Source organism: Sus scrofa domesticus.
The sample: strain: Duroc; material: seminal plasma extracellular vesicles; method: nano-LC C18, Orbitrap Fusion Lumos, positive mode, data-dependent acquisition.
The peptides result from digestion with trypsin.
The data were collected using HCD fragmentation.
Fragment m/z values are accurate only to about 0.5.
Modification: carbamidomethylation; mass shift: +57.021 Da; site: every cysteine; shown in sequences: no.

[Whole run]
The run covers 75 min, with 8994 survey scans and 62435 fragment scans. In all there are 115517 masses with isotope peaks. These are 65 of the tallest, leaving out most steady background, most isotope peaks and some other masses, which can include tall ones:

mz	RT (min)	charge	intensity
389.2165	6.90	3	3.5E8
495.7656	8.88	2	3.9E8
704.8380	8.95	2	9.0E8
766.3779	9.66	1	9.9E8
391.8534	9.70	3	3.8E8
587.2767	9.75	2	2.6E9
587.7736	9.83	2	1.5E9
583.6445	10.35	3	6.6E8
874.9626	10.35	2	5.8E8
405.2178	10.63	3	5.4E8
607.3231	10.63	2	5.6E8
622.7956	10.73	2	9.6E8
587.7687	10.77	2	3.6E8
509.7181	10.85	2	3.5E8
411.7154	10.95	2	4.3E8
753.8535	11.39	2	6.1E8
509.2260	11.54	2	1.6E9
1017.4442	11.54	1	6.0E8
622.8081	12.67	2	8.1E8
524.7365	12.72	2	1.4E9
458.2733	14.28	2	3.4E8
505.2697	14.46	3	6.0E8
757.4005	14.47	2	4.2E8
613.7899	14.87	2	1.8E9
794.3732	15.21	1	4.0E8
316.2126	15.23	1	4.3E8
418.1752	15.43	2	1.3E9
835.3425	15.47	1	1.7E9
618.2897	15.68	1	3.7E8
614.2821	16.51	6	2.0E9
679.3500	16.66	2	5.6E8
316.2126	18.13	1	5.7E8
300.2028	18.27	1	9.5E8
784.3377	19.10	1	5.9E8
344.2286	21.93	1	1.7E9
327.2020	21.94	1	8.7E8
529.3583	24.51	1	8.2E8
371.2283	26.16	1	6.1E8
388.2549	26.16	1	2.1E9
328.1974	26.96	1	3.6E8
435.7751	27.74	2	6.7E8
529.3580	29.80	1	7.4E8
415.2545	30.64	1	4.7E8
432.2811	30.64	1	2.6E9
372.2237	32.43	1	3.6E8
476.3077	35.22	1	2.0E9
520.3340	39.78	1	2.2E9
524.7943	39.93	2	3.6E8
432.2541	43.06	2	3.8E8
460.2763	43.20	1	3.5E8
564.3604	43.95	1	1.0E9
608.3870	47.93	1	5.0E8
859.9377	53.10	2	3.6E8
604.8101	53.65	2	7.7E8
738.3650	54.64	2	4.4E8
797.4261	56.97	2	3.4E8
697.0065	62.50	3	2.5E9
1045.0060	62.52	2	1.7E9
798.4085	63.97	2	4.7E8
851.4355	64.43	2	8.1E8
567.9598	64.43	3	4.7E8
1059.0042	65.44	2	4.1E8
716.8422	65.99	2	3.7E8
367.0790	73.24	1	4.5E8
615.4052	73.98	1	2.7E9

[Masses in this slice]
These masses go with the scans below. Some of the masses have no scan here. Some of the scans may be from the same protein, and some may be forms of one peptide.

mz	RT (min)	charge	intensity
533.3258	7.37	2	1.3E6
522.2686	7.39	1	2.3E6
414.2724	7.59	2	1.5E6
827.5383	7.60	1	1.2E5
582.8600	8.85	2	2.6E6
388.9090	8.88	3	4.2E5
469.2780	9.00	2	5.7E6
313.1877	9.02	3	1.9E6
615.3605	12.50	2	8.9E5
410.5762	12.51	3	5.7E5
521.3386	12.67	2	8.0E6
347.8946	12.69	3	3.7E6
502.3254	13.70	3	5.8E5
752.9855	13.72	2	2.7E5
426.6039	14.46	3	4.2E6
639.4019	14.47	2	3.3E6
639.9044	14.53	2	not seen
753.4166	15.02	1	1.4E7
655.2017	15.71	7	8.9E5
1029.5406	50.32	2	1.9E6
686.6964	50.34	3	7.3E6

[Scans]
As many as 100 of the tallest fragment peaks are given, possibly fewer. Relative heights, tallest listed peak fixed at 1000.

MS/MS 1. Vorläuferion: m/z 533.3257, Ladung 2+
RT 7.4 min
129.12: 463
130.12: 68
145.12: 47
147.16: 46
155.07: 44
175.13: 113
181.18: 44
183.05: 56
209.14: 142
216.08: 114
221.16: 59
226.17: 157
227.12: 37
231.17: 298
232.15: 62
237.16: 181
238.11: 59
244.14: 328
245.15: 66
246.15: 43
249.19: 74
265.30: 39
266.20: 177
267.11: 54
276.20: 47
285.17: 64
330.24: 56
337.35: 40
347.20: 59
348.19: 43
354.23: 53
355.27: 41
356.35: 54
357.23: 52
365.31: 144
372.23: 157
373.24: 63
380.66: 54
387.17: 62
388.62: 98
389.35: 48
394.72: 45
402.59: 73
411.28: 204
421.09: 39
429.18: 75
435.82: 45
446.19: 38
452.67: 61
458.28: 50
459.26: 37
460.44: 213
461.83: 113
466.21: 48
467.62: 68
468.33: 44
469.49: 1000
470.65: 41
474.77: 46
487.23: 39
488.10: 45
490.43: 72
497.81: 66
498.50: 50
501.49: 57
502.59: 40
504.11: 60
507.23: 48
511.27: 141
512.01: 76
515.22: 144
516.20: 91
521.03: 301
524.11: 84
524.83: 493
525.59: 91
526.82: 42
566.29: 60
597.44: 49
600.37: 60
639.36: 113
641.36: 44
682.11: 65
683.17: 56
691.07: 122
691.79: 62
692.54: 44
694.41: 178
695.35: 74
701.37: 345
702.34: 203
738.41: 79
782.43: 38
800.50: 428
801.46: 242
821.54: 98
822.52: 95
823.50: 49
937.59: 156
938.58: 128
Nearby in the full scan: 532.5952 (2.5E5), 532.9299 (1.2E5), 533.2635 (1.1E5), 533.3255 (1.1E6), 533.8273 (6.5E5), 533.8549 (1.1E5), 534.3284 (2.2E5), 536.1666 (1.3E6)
Matched peaks:
  147.16 y1
  244.14 y2
  372.23 y3
  487.23 y4
  600.37 y5
  701.37 y6
  800.50 y7
  937.59 y8
  469.49 y8^2
  266.20 b2
  365.31 b3
  466.21 b4
  694.41 b6
  822.52 b7
  129.12 y1-18
  226.17 y2-18
  354.23 y3-18
  249.19 b2-17
  347.20 b3-18
  460.44 b8^2 or y8-18^2
  695.35 b6 isotope
  702.34 y6 isotope
  801.46 y7 isotope
  823.50 b7 isotope
Top hit: KHVTLDKPK
Probability correct: 99%
Protein: Beta-2-microglobulin (B2M, Q07717)

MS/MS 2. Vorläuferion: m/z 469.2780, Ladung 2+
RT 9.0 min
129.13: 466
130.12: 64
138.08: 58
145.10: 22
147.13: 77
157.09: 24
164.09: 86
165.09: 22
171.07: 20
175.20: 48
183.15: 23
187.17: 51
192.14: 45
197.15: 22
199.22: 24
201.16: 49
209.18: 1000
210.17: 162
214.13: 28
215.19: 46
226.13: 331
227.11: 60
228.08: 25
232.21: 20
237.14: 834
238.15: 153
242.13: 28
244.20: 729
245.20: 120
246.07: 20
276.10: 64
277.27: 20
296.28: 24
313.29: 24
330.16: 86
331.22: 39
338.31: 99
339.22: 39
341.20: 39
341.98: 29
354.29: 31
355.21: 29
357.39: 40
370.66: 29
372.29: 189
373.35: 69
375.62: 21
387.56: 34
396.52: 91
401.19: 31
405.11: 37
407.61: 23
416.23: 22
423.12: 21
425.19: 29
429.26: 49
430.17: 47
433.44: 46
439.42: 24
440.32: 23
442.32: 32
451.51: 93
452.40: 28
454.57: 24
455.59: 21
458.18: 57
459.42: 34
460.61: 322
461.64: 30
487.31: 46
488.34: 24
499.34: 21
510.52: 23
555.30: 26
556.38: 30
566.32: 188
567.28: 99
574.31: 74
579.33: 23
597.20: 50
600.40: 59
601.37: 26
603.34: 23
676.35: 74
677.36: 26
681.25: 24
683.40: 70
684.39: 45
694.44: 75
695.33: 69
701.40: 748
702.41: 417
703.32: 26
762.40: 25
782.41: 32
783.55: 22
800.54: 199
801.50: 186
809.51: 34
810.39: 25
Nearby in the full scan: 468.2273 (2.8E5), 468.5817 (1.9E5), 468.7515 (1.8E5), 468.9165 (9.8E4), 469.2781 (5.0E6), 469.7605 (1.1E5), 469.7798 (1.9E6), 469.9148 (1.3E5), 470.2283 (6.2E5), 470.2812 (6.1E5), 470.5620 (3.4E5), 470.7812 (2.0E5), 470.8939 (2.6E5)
Against scan 1, the neutral mass is about 128.10 Da lighter. The peaks in common include that scan's y1, y2, y3, y4, y5, y6 and y7. Shifted by that mass: that scan's b3 to 237.14 (b2 here), b4 to 338.31 (b3 here), b6 to 566.32 (b5 here), b7 to 694.44 (b6 here).
Matched peaks:
  147.13 y1
  244.20 y2
  372.29 y3
  487.31 y4
  600.40 y5
  701.40 y6
  800.54 y7
  237.14 b2
  338.31 b3
  566.32 b5
  694.44 b6
  396.52 b7^2
  129.13 y1-18
  354.29 y3-18
  683.40 y6-18
  209.18 a2
  226.13 y2-18 or b4^2
  460.61 precursor-18^2
  373.35 y3 isotope
  601.37 y5 isotope
  702.41 y6 isotope
Top hit: HVTLDKPK
Probability correct: 99%
Protein: Beta-2-microglobulin (B2M, Q07717)

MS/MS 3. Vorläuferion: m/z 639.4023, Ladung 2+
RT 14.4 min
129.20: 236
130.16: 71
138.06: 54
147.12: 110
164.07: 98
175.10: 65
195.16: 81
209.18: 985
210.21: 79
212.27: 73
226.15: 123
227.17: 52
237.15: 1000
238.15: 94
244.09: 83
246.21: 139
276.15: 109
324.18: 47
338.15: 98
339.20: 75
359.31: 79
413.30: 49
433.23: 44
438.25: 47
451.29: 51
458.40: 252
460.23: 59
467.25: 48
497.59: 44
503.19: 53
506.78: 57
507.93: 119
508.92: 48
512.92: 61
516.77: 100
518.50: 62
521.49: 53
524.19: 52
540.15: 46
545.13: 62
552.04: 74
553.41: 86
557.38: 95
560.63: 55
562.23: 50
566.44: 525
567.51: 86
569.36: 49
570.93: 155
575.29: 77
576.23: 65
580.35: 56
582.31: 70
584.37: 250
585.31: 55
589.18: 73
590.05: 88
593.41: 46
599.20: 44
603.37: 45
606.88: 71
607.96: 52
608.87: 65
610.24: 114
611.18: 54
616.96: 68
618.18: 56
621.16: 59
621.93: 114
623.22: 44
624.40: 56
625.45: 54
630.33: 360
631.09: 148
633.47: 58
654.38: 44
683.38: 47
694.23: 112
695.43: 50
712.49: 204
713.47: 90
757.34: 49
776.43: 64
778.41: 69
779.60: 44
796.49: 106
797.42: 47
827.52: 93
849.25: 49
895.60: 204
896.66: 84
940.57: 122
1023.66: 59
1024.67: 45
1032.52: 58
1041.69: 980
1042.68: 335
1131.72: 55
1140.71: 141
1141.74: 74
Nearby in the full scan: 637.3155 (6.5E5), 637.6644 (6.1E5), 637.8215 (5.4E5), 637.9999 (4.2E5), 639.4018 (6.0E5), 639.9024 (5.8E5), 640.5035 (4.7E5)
Relative to scan 2, the neutral mass is about 340.25 Da heavier. Shared peaks include scan 2's b2, b3 and y1. Shifted by that mass: scan 2's y2 to 584.37 (y5 here), y3 to 712.49 (y6 here), y4 to 827.52 (y7 here), y5 to 940.57 (y8 here), y6 to 1041.69 (y9 here).
Matched peaks:
  147.12 y1
  246.21 y2
  359.31 y3
  584.37 y5
  712.49 y6
  827.52 y7
  940.57 y8
  1041.69 y9
  1140.71 y10
  570.93 y10^2
  237.15 b2
  338.15 b3
  451.29 b4
  1032.52 b9
  516.77 b9^2
  1131.72 b10
  1023.66 y9-18
  433.23 b4-18
  209.18 a2
  566.44 b10^2 or b5
  630.33 precursor-18^2
  585.31 y5 isotope
  713.47 y6 isotope
  1042.68 y9 isotope
  1141.74 y10 isotope
Top hit: HVTLDKPKIVK
Probability correct: 99%
Protein: Beta-2-microglobulin (B2M, Q07717)

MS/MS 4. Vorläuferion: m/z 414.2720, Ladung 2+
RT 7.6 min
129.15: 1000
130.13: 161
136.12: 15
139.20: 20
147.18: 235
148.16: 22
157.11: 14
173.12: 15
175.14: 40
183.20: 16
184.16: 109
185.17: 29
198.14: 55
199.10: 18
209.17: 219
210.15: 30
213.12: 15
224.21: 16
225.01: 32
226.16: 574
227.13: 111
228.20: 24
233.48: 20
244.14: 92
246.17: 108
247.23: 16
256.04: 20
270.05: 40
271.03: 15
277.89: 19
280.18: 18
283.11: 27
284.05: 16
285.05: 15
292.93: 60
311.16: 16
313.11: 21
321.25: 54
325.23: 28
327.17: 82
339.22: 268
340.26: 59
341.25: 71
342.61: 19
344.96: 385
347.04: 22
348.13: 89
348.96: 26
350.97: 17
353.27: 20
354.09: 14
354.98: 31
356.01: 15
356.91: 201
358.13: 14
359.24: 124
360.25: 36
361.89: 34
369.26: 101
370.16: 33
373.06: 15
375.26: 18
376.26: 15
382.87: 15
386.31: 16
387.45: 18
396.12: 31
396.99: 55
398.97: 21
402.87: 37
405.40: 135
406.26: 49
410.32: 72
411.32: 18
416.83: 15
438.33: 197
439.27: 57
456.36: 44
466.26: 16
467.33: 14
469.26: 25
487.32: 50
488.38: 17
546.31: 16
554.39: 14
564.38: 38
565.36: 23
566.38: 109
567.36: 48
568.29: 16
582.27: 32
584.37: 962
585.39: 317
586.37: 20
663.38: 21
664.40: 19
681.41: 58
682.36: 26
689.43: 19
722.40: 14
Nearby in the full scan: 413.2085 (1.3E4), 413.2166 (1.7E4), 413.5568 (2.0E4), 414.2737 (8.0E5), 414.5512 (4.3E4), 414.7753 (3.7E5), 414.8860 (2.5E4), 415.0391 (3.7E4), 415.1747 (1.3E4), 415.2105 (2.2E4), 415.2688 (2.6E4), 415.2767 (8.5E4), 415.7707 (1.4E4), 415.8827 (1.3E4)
Compared with scan 3, the neutral mass is about 450.26 Da lighter. Shared peaks include scan 3's y1, y2, y3 and y5. Shifted by that mass: scan 3's b9 to 582.27 (b5 here), b10 to 681.41 (b6 here).
Matched peaks:
  147.18 y1
  246.17 y2
  359.24 y3
  487.32 y4
  584.37 y5
  356.91 y6^2
  244.14 b2
  469.26 b4
  582.27 b5
  681.41 b6
  129.15 y1-18
  566.38 y5-18
  226.16 b2-18
  564.38 b5-18
  663.38 b6-18
  313.11 a3
  405.40 precursor-18^2
  360.25 y3 isotope
  488.38 y4 isotope
  585.39 y5 isotope
  682.36 b6 isotope
Top hit: DKPKIVK
Probability correct: 99%
Protein: Beta-2-microglobulin (B2M, Q07717)

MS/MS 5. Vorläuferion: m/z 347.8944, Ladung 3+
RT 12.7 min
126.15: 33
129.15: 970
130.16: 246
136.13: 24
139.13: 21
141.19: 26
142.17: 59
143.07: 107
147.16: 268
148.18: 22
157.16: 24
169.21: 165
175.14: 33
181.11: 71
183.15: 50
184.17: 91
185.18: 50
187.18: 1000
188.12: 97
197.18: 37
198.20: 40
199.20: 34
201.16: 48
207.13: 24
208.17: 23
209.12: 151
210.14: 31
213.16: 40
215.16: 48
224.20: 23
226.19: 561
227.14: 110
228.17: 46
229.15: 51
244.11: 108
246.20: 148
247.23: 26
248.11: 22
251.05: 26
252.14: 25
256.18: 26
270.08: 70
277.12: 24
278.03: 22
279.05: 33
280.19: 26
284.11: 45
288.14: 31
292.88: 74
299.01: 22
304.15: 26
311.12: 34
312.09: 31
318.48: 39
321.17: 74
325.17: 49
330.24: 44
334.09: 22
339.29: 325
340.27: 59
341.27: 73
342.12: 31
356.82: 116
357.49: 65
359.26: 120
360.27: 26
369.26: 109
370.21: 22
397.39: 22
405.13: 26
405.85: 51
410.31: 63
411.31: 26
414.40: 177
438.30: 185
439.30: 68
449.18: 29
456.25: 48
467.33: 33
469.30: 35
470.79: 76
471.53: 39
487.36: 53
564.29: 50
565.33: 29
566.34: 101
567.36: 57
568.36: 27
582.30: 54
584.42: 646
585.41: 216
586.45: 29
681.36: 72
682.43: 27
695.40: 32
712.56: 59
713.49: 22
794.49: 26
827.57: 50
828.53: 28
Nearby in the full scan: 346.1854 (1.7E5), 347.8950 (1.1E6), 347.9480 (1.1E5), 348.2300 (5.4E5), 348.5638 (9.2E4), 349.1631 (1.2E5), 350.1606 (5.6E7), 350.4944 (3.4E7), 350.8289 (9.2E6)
Compared with scan 4, the neutral mass is about 214.13 Da heavier. Shared peaks include scan 4's y1, y2, y3, y4, y5 and y6^2.
Matched peaks:
  147.16 y1
  246.20 y2
  359.26 y3
  487.36 y4
  244.11 y4^2
  584.42 y5
  712.56 y6
  356.82 y6^2
  827.57 y7
  414.40 y7^2
  215.16 b2
  330.24 b3
  129.15 y1-18
  187.18 a2
  360.27 y3 isotope
  585.41 y5 isotope
  713.49 y6 isotope
  828.53 y7 isotope
Top hit: TLDKPKIVK
Probability correct: 99%
Protein: Beta-2-microglobulin (B2M, Q07717)

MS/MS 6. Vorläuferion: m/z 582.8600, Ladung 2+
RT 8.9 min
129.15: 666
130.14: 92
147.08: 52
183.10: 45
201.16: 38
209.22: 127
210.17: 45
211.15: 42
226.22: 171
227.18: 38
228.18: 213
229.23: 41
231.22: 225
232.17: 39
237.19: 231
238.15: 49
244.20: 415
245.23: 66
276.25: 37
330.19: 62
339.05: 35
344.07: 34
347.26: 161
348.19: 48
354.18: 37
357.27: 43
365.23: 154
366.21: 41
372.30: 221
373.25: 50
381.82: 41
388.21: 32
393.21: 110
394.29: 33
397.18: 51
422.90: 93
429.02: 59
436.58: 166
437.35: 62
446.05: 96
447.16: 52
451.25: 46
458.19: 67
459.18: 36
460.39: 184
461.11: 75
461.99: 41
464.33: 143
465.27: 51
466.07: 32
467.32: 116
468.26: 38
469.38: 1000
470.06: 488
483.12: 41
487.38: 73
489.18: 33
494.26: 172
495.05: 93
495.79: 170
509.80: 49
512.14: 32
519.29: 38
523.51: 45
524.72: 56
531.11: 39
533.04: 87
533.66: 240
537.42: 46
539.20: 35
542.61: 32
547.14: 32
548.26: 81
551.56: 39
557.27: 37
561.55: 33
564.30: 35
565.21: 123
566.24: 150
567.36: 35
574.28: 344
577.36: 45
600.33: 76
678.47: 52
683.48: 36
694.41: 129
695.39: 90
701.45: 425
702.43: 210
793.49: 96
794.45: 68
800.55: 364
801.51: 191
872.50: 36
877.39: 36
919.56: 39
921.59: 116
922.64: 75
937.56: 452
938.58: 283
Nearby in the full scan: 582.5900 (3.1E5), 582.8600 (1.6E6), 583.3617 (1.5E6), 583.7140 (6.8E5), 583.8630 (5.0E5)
Relative to scan 1, the neutral mass is about 99.07 Da heavier. Recurring here: scan 1's y2, y3, y4, y5, y6, y7, y8 and y8^2. Shifted by that mass: scan 1's b2 to 365.23 (b3 here), b3 to 464.33 (b4 here), b6 to 793.49 (b7 here), b7 to 921.59 (b8 here).
Matched peaks:
  147.08 y1
  244.20 y2
  372.30 y3
  487.38 y4
  600.33 y5
  701.45 y6
  800.55 y7
  937.56 y8
  469.38 y8^2
  228.18 b2
  365.23 b3
  464.33 b4
  678.47 b6
  793.49 b7
  921.59 b8
  129.15 y1-18
  226.22 y2-18
  683.48 y6-18
  919.56 y8-18
  347.26 b3-18
  548.26 b5-17
  537.42 a5
  574.28 precursor-18^2
  366.21 b3 isotope
  373.25 y3 isotope
  465.27 b4 isotope
  702.43 y6 isotope
  801.51 y7 isotope
  922.64 b8 isotope
  938.58 y8 isotope
Top hit: VKHVTLDKPK
Probability correct: 99%
Protein: Beta-2-microglobulin (B2M, Q07717)

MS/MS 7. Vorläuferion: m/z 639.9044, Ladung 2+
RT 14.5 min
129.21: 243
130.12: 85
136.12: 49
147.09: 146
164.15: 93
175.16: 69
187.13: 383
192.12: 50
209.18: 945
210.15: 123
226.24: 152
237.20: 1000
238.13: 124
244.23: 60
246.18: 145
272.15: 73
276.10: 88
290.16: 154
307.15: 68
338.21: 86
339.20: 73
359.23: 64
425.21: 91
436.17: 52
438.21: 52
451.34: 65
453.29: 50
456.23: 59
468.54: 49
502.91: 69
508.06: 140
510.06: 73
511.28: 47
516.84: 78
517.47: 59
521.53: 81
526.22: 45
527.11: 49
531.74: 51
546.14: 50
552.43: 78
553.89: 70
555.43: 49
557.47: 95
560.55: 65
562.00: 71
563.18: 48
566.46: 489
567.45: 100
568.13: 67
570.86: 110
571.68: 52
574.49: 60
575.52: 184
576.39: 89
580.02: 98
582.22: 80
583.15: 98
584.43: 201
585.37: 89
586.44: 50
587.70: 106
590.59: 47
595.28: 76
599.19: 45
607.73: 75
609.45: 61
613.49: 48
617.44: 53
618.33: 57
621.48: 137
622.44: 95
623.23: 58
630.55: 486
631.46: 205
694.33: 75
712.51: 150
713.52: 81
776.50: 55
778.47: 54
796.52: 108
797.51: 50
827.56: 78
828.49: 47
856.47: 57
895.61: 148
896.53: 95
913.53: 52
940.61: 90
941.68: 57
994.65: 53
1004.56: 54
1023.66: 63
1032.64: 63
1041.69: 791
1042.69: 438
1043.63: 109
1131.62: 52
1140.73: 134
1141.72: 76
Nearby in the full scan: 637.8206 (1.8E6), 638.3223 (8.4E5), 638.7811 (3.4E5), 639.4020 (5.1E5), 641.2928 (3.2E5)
Matched peaks:
  147.09 y1
  246.18 y2
  359.23 y3
  584.43 y5
  712.51 y6
  827.56 y7
  940.61 y8
  1041.69 y9
  521.53 y9^2
  1140.73 y10
  570.86 y10^2
  237.20 b2
  338.21 b3
  451.34 b4
  694.33 b6
  1032.64 b9
  1131.62 b10
  129.21 y1-18
  1023.66 y9-18
  209.18 a2
  566.46 b10^2 or b5
  630.55 precursor-18^2
  585.37 y5 isotope
  713.52 y6 isotope
  828.49 y7 isotope
  941.68 y8 isotope
  1042.69 y9 isotope
  1141.72 y10 isotope
Top hit: HVTLDKPKIVK selected as M+1
Probability correct: 99%
Protein: Beta-2-microglobulin (B2M, Q07717)

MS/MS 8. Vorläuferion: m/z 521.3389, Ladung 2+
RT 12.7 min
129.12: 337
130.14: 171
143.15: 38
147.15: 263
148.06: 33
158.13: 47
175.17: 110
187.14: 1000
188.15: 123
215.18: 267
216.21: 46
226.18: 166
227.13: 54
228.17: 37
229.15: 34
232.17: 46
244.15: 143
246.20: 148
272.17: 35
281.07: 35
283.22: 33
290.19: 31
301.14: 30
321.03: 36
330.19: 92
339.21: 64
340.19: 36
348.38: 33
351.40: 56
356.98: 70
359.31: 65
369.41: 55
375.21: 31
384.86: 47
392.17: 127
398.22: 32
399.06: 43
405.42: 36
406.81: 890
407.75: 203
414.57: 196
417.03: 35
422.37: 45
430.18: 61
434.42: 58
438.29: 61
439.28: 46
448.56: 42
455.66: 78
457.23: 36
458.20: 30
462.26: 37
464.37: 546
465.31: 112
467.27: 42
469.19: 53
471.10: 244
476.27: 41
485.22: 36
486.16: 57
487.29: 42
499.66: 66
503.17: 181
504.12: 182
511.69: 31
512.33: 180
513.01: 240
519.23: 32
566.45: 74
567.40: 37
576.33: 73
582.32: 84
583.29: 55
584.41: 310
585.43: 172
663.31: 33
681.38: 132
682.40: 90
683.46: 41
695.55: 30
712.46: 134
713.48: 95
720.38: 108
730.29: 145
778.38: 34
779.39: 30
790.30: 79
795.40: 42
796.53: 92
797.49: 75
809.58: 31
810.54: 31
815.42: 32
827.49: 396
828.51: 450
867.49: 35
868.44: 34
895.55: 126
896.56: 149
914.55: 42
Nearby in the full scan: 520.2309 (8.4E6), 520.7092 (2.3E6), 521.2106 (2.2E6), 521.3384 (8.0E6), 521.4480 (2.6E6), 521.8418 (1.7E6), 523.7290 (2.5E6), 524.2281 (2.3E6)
Same neutral mass as scan 5, at another charge and at about the same time. Recurring here: that scan's y1, y2, y3, y4^2, y5, y6, y7 and y7^2.
Matched peaks:
  147.15 y1
  246.20 y2
  359.31 y3
  244.15 y4^2
  584.41 y5
  712.46 y6
  827.49 y7
  414.57 y7^2
  471.10 y8^2
  215.18 b2
  330.19 b3
  683.46 b6
  796.53 b7
  895.55 b8
  129.12 y1-18
  809.58 y7-18
  187.14 a2
  512.33 precursor-18^2
Top hit: TLDKPKIVK
Probability correct: 99%
Protein: Beta-2-microglobulin (B2M, Q07717)

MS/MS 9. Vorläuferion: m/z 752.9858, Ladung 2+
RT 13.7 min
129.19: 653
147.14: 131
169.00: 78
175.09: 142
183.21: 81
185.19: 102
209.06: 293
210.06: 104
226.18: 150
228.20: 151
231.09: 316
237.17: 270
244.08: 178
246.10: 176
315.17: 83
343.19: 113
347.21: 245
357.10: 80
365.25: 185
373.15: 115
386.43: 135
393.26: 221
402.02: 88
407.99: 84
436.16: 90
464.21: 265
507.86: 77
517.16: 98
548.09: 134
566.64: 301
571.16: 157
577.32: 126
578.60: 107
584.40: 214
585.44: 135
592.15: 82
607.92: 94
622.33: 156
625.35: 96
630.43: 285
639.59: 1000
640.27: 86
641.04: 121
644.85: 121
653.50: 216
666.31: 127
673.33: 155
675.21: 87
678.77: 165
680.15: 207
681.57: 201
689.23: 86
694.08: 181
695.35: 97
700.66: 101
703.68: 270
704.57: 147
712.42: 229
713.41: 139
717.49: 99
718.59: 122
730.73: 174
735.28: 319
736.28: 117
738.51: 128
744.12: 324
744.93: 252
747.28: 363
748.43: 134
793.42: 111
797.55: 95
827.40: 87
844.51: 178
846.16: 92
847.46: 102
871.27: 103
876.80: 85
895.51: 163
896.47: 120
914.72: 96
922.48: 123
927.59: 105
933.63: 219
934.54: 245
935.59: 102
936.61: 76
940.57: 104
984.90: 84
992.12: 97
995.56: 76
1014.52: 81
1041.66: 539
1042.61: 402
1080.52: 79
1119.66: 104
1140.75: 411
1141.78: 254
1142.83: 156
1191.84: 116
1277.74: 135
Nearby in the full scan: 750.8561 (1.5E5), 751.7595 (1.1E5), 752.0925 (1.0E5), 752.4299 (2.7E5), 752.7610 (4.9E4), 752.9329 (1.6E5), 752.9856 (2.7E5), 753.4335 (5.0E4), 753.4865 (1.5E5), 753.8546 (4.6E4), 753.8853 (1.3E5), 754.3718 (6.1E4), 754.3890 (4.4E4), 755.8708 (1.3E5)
Compared with scan 3, this peptide measures about 227.17 Da heavier. The peaks in common include scan 3's y1, y2, y5, y6, y7, y8, y9 and y10. Shifted by that mass: that scan's b2 to 464.21 (b4 here).
Matched peaks:
  147.14 y1
  246.10 y2
  584.40 y5
  712.42 y6
  357.10 y6^2
  827.40 y7
  940.57 y8
  1041.66 y9
  1140.75 y10
  1277.74 y11
  639.59 y11^2
  703.68 y12^2
  228.20 b2
  365.25 b3
  464.21 b4
  793.42 b7
  129.19 y1-18
  347.21 b3-18
  744.12 precursor-18^2
  713.41 y6 isotope
  1042.61 y9 isotope
  1141.78 y10 isotope
Top hit: VKHVTLDKPKIVK
Probability correct: 99%
Protein: Beta-2-microglobulin (B2M, Q07717)

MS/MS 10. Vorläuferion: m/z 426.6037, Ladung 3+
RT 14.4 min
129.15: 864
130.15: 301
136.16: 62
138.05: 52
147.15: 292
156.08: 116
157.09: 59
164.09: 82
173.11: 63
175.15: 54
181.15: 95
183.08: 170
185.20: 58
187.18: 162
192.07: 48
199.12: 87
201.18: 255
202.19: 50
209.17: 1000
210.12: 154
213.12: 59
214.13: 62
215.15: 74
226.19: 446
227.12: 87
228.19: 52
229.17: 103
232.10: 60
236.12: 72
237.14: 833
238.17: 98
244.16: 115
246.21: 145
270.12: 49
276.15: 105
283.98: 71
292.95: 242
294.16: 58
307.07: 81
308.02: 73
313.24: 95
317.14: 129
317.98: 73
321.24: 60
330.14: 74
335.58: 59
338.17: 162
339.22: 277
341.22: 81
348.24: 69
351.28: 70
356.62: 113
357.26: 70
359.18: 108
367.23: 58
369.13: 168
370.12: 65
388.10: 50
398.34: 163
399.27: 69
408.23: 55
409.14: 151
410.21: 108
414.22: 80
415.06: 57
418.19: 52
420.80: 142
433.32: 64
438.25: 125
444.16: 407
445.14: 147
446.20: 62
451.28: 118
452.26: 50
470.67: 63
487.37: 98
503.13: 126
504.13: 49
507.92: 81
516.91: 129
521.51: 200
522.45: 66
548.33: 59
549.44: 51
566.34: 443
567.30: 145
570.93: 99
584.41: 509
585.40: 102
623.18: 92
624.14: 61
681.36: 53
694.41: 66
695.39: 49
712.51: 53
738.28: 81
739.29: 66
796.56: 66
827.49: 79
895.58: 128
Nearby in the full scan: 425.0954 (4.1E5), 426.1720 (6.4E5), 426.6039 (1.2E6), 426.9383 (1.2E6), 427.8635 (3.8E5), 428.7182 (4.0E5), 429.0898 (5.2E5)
Same neutral mass as scan 3, at another charge and at about the same time. The peaks in common include that scan's b9^2, y1, y2, y3, y5, y6, y7 and y10^2.
Matched peaks:
  147.15 y1
  246.21 y2
  359.18 y3
  487.37 y4
  244.16 y4^2
  584.41 y5
  292.95 y5^2
  712.51 y6
  827.49 y7
  414.22 y7^2
  521.51 y9^2
  570.93 y10^2
  237.14 b2
  338.17 b3
  451.28 b4
  226.19 b4^2
  694.41 b6
  516.91 b9^2
  129.15 y1-18
  229.17 y2-17
  433.32 b4-18
  548.33 b5-18
  507.92 b9-18^2
  209.17 a2
  566.34 b5 or b10^2
  420.80 precursor-18^3
  452.26 b4 isotope
  585.40 y5 isotope
Top hit: HVTLDKPKIVK
Probability correct: 99%
Protein: Beta-2-microglobulin (B2M, Q07717)

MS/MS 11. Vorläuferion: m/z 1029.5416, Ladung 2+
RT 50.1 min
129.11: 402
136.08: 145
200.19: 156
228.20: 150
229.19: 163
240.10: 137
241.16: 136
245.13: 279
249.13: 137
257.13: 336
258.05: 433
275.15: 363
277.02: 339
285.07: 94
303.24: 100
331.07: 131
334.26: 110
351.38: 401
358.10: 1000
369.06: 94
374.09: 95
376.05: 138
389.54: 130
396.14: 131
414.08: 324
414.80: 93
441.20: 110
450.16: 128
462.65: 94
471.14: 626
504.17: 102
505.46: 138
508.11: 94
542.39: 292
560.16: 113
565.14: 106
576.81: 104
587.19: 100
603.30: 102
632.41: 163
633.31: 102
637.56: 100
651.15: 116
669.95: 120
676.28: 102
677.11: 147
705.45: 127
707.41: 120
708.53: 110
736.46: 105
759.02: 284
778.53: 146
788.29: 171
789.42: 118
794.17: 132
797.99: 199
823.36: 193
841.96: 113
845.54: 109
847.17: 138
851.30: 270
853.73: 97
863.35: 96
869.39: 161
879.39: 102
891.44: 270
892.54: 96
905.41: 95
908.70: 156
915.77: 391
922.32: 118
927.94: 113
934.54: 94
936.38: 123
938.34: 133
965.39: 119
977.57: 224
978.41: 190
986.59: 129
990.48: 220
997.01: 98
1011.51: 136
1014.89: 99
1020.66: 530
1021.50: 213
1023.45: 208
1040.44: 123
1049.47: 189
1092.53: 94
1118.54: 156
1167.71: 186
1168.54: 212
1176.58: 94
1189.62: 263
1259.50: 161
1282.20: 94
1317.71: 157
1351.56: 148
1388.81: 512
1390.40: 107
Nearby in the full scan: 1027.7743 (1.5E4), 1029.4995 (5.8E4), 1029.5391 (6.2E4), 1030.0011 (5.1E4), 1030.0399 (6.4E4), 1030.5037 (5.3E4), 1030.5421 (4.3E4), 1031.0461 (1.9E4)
Matched peaks:
  351.38 y3
  565.14 y5
  891.44 y9
  1118.54 y11
  1189.62 y12
  1317.71 y13
  1388.81 y14
  759.02 y15^2
  915.77 y18^2
  229.19 b2
  358.10 b3
  471.14 b4
  542.39 b5
  869.39 b8
  1011.51 b10
  1167.71 b11
  129.11 y1-18
  922.32 b9-18
  851.30 b8-18 or y17^2
  1020.66 precursor-18^2
  892.54 y9 isotope
Top hit: (+42.01)-ADEIAKAQAARPGGDTIFGK
Probability correct: 99%
Protein: HIT domain-containing protein (A0A4X1ULA3)

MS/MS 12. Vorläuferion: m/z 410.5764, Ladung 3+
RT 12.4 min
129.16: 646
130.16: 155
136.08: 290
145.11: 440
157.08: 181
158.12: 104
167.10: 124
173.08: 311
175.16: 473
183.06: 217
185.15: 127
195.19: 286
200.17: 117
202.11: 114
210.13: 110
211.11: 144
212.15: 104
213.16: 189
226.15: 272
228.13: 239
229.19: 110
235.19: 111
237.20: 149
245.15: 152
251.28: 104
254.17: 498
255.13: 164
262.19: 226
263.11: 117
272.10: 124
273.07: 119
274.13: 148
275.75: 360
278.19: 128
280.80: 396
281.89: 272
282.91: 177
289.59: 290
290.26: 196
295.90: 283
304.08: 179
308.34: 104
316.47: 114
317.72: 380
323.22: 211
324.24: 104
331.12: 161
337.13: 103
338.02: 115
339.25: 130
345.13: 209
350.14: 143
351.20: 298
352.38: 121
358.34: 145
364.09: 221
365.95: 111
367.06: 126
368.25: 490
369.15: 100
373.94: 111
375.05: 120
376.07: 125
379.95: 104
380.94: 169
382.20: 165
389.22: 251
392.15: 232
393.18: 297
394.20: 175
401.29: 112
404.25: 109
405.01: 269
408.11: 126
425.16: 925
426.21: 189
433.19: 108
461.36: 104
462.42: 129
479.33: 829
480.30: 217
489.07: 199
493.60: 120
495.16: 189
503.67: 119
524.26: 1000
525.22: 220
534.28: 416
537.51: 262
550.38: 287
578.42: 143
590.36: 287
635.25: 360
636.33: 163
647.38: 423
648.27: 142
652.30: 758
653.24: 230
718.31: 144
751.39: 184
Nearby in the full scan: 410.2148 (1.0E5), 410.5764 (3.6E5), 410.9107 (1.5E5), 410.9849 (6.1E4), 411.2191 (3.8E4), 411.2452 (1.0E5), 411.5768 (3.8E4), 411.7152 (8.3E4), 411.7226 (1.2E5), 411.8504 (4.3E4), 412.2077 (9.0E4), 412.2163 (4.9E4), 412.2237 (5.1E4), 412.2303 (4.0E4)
Matched peaks:
  175.16 y1
  262.19 y2
  425.16 y3
  524.26 y4
  652.30 y5
  751.39 y6
  537.51 y9^2
  254.17 b2
  351.20 b3
  479.33 b4
  578.42 b5
  157.08 y1-18
  245.15 y2-17
  280.80 b5-18^2
  129.16 a1
  226.15 a2
  323.22 a3
  136.08 imm(Y)
  426.21 y3 isotope
  480.30 b4 isotope
  525.22 y4 isotope
  653.24 y5 isotope
Top hit: RPPKVQVYSR
Probability correct: 99%
Protein: Beta-2-microglobulin (B2M, Q07717)

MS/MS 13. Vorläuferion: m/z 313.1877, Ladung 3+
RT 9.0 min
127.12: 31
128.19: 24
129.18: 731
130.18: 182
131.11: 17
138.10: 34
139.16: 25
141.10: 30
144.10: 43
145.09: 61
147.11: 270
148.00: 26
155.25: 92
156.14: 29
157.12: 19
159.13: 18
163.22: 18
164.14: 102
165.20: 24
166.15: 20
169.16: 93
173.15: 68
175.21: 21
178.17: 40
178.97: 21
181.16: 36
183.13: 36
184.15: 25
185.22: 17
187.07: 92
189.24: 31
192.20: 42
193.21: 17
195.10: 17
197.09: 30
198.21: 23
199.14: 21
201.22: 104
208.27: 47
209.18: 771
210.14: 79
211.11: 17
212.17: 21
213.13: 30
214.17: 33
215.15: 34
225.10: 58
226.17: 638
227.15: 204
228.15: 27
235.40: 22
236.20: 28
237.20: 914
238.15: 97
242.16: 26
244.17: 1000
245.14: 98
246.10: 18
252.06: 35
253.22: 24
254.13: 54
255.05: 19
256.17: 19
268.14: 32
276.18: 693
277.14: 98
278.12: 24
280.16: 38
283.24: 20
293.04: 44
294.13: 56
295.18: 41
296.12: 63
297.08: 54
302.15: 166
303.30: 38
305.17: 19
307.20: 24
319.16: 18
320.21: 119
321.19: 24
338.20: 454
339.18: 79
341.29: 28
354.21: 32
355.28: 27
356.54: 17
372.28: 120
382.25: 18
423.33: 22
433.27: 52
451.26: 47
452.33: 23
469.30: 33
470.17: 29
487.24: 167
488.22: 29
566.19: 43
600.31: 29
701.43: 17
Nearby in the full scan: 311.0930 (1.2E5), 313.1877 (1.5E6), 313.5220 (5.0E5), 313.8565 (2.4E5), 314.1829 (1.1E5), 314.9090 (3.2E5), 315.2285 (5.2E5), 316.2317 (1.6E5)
Same neutral mass as scan 2, at another charge and at about the same time. The peaks in common include that scan's b2, b3, y1, y2, y3, y4, y5 and y6.
Matched peaks:
  147.11 y1
  244.17 y2
  372.28 y3
  487.24 y4
  600.31 y5
  701.43 y6
  237.20 b2
  338.20 b3
  451.26 b4
  129.18 y1-18
  320.21 b3-18
  209.18 a2
  226.17 b4^2 or y2-18
  488.22 y4 isotope
Top hit: HVTLDKPK
Probability correct: 99%
Protein: Beta-2-microglobulin (B2M, Q07717)

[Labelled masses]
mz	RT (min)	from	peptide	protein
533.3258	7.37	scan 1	KHVTLDKPK	B2M
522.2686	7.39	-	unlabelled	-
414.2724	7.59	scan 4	DKPKIVK	B2M
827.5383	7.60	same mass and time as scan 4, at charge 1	DKPKIVK	B2M
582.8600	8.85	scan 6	VKHVTLDKPK	B2M
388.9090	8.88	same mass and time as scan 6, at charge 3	VKHVTLDKPK	B2M
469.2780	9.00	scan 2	HVTLDKPK	B2M
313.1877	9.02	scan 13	HVTLDKPK	B2M
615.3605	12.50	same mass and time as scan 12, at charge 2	RPPKVQVYSR	B2M
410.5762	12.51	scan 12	RPPKVQVYSR	B2M
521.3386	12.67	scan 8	TLDKPKIVK	B2M
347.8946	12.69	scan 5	TLDKPKIVK	B2M
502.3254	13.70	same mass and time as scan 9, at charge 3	VKHVTLDKPKIVK	B2M
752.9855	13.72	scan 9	VKHVTLDKPKIVK	B2M
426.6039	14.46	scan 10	HVTLDKPKIVK	B2M
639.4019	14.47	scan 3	HVTLDKPKIVK	B2M
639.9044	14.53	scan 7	HVTLDKPKIVK selected as M+1	B2M
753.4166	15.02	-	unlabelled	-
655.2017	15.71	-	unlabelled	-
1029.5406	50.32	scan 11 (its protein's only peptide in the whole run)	(+42.01)-ADEIAKAQAARPGGDTIFGK	HIT domain-containing protein (A0A4X1ULA3) (rests on one peptide)
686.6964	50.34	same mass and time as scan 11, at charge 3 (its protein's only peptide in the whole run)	(+42.01)-ADEIAKAQAARPGGDTIFGK	HIT domain-containing protein (A0A4X1ULA3) (rests on one peptide)

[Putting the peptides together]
- Scans 1, 2, 3, 4, 5, 6, 7, 8, 9, 10, 12 and 13: 8 peptides of Beta-2-microglobulin (B2M, Q07717). These scans cover residues 23-32 and 101-113 of its 118 residues.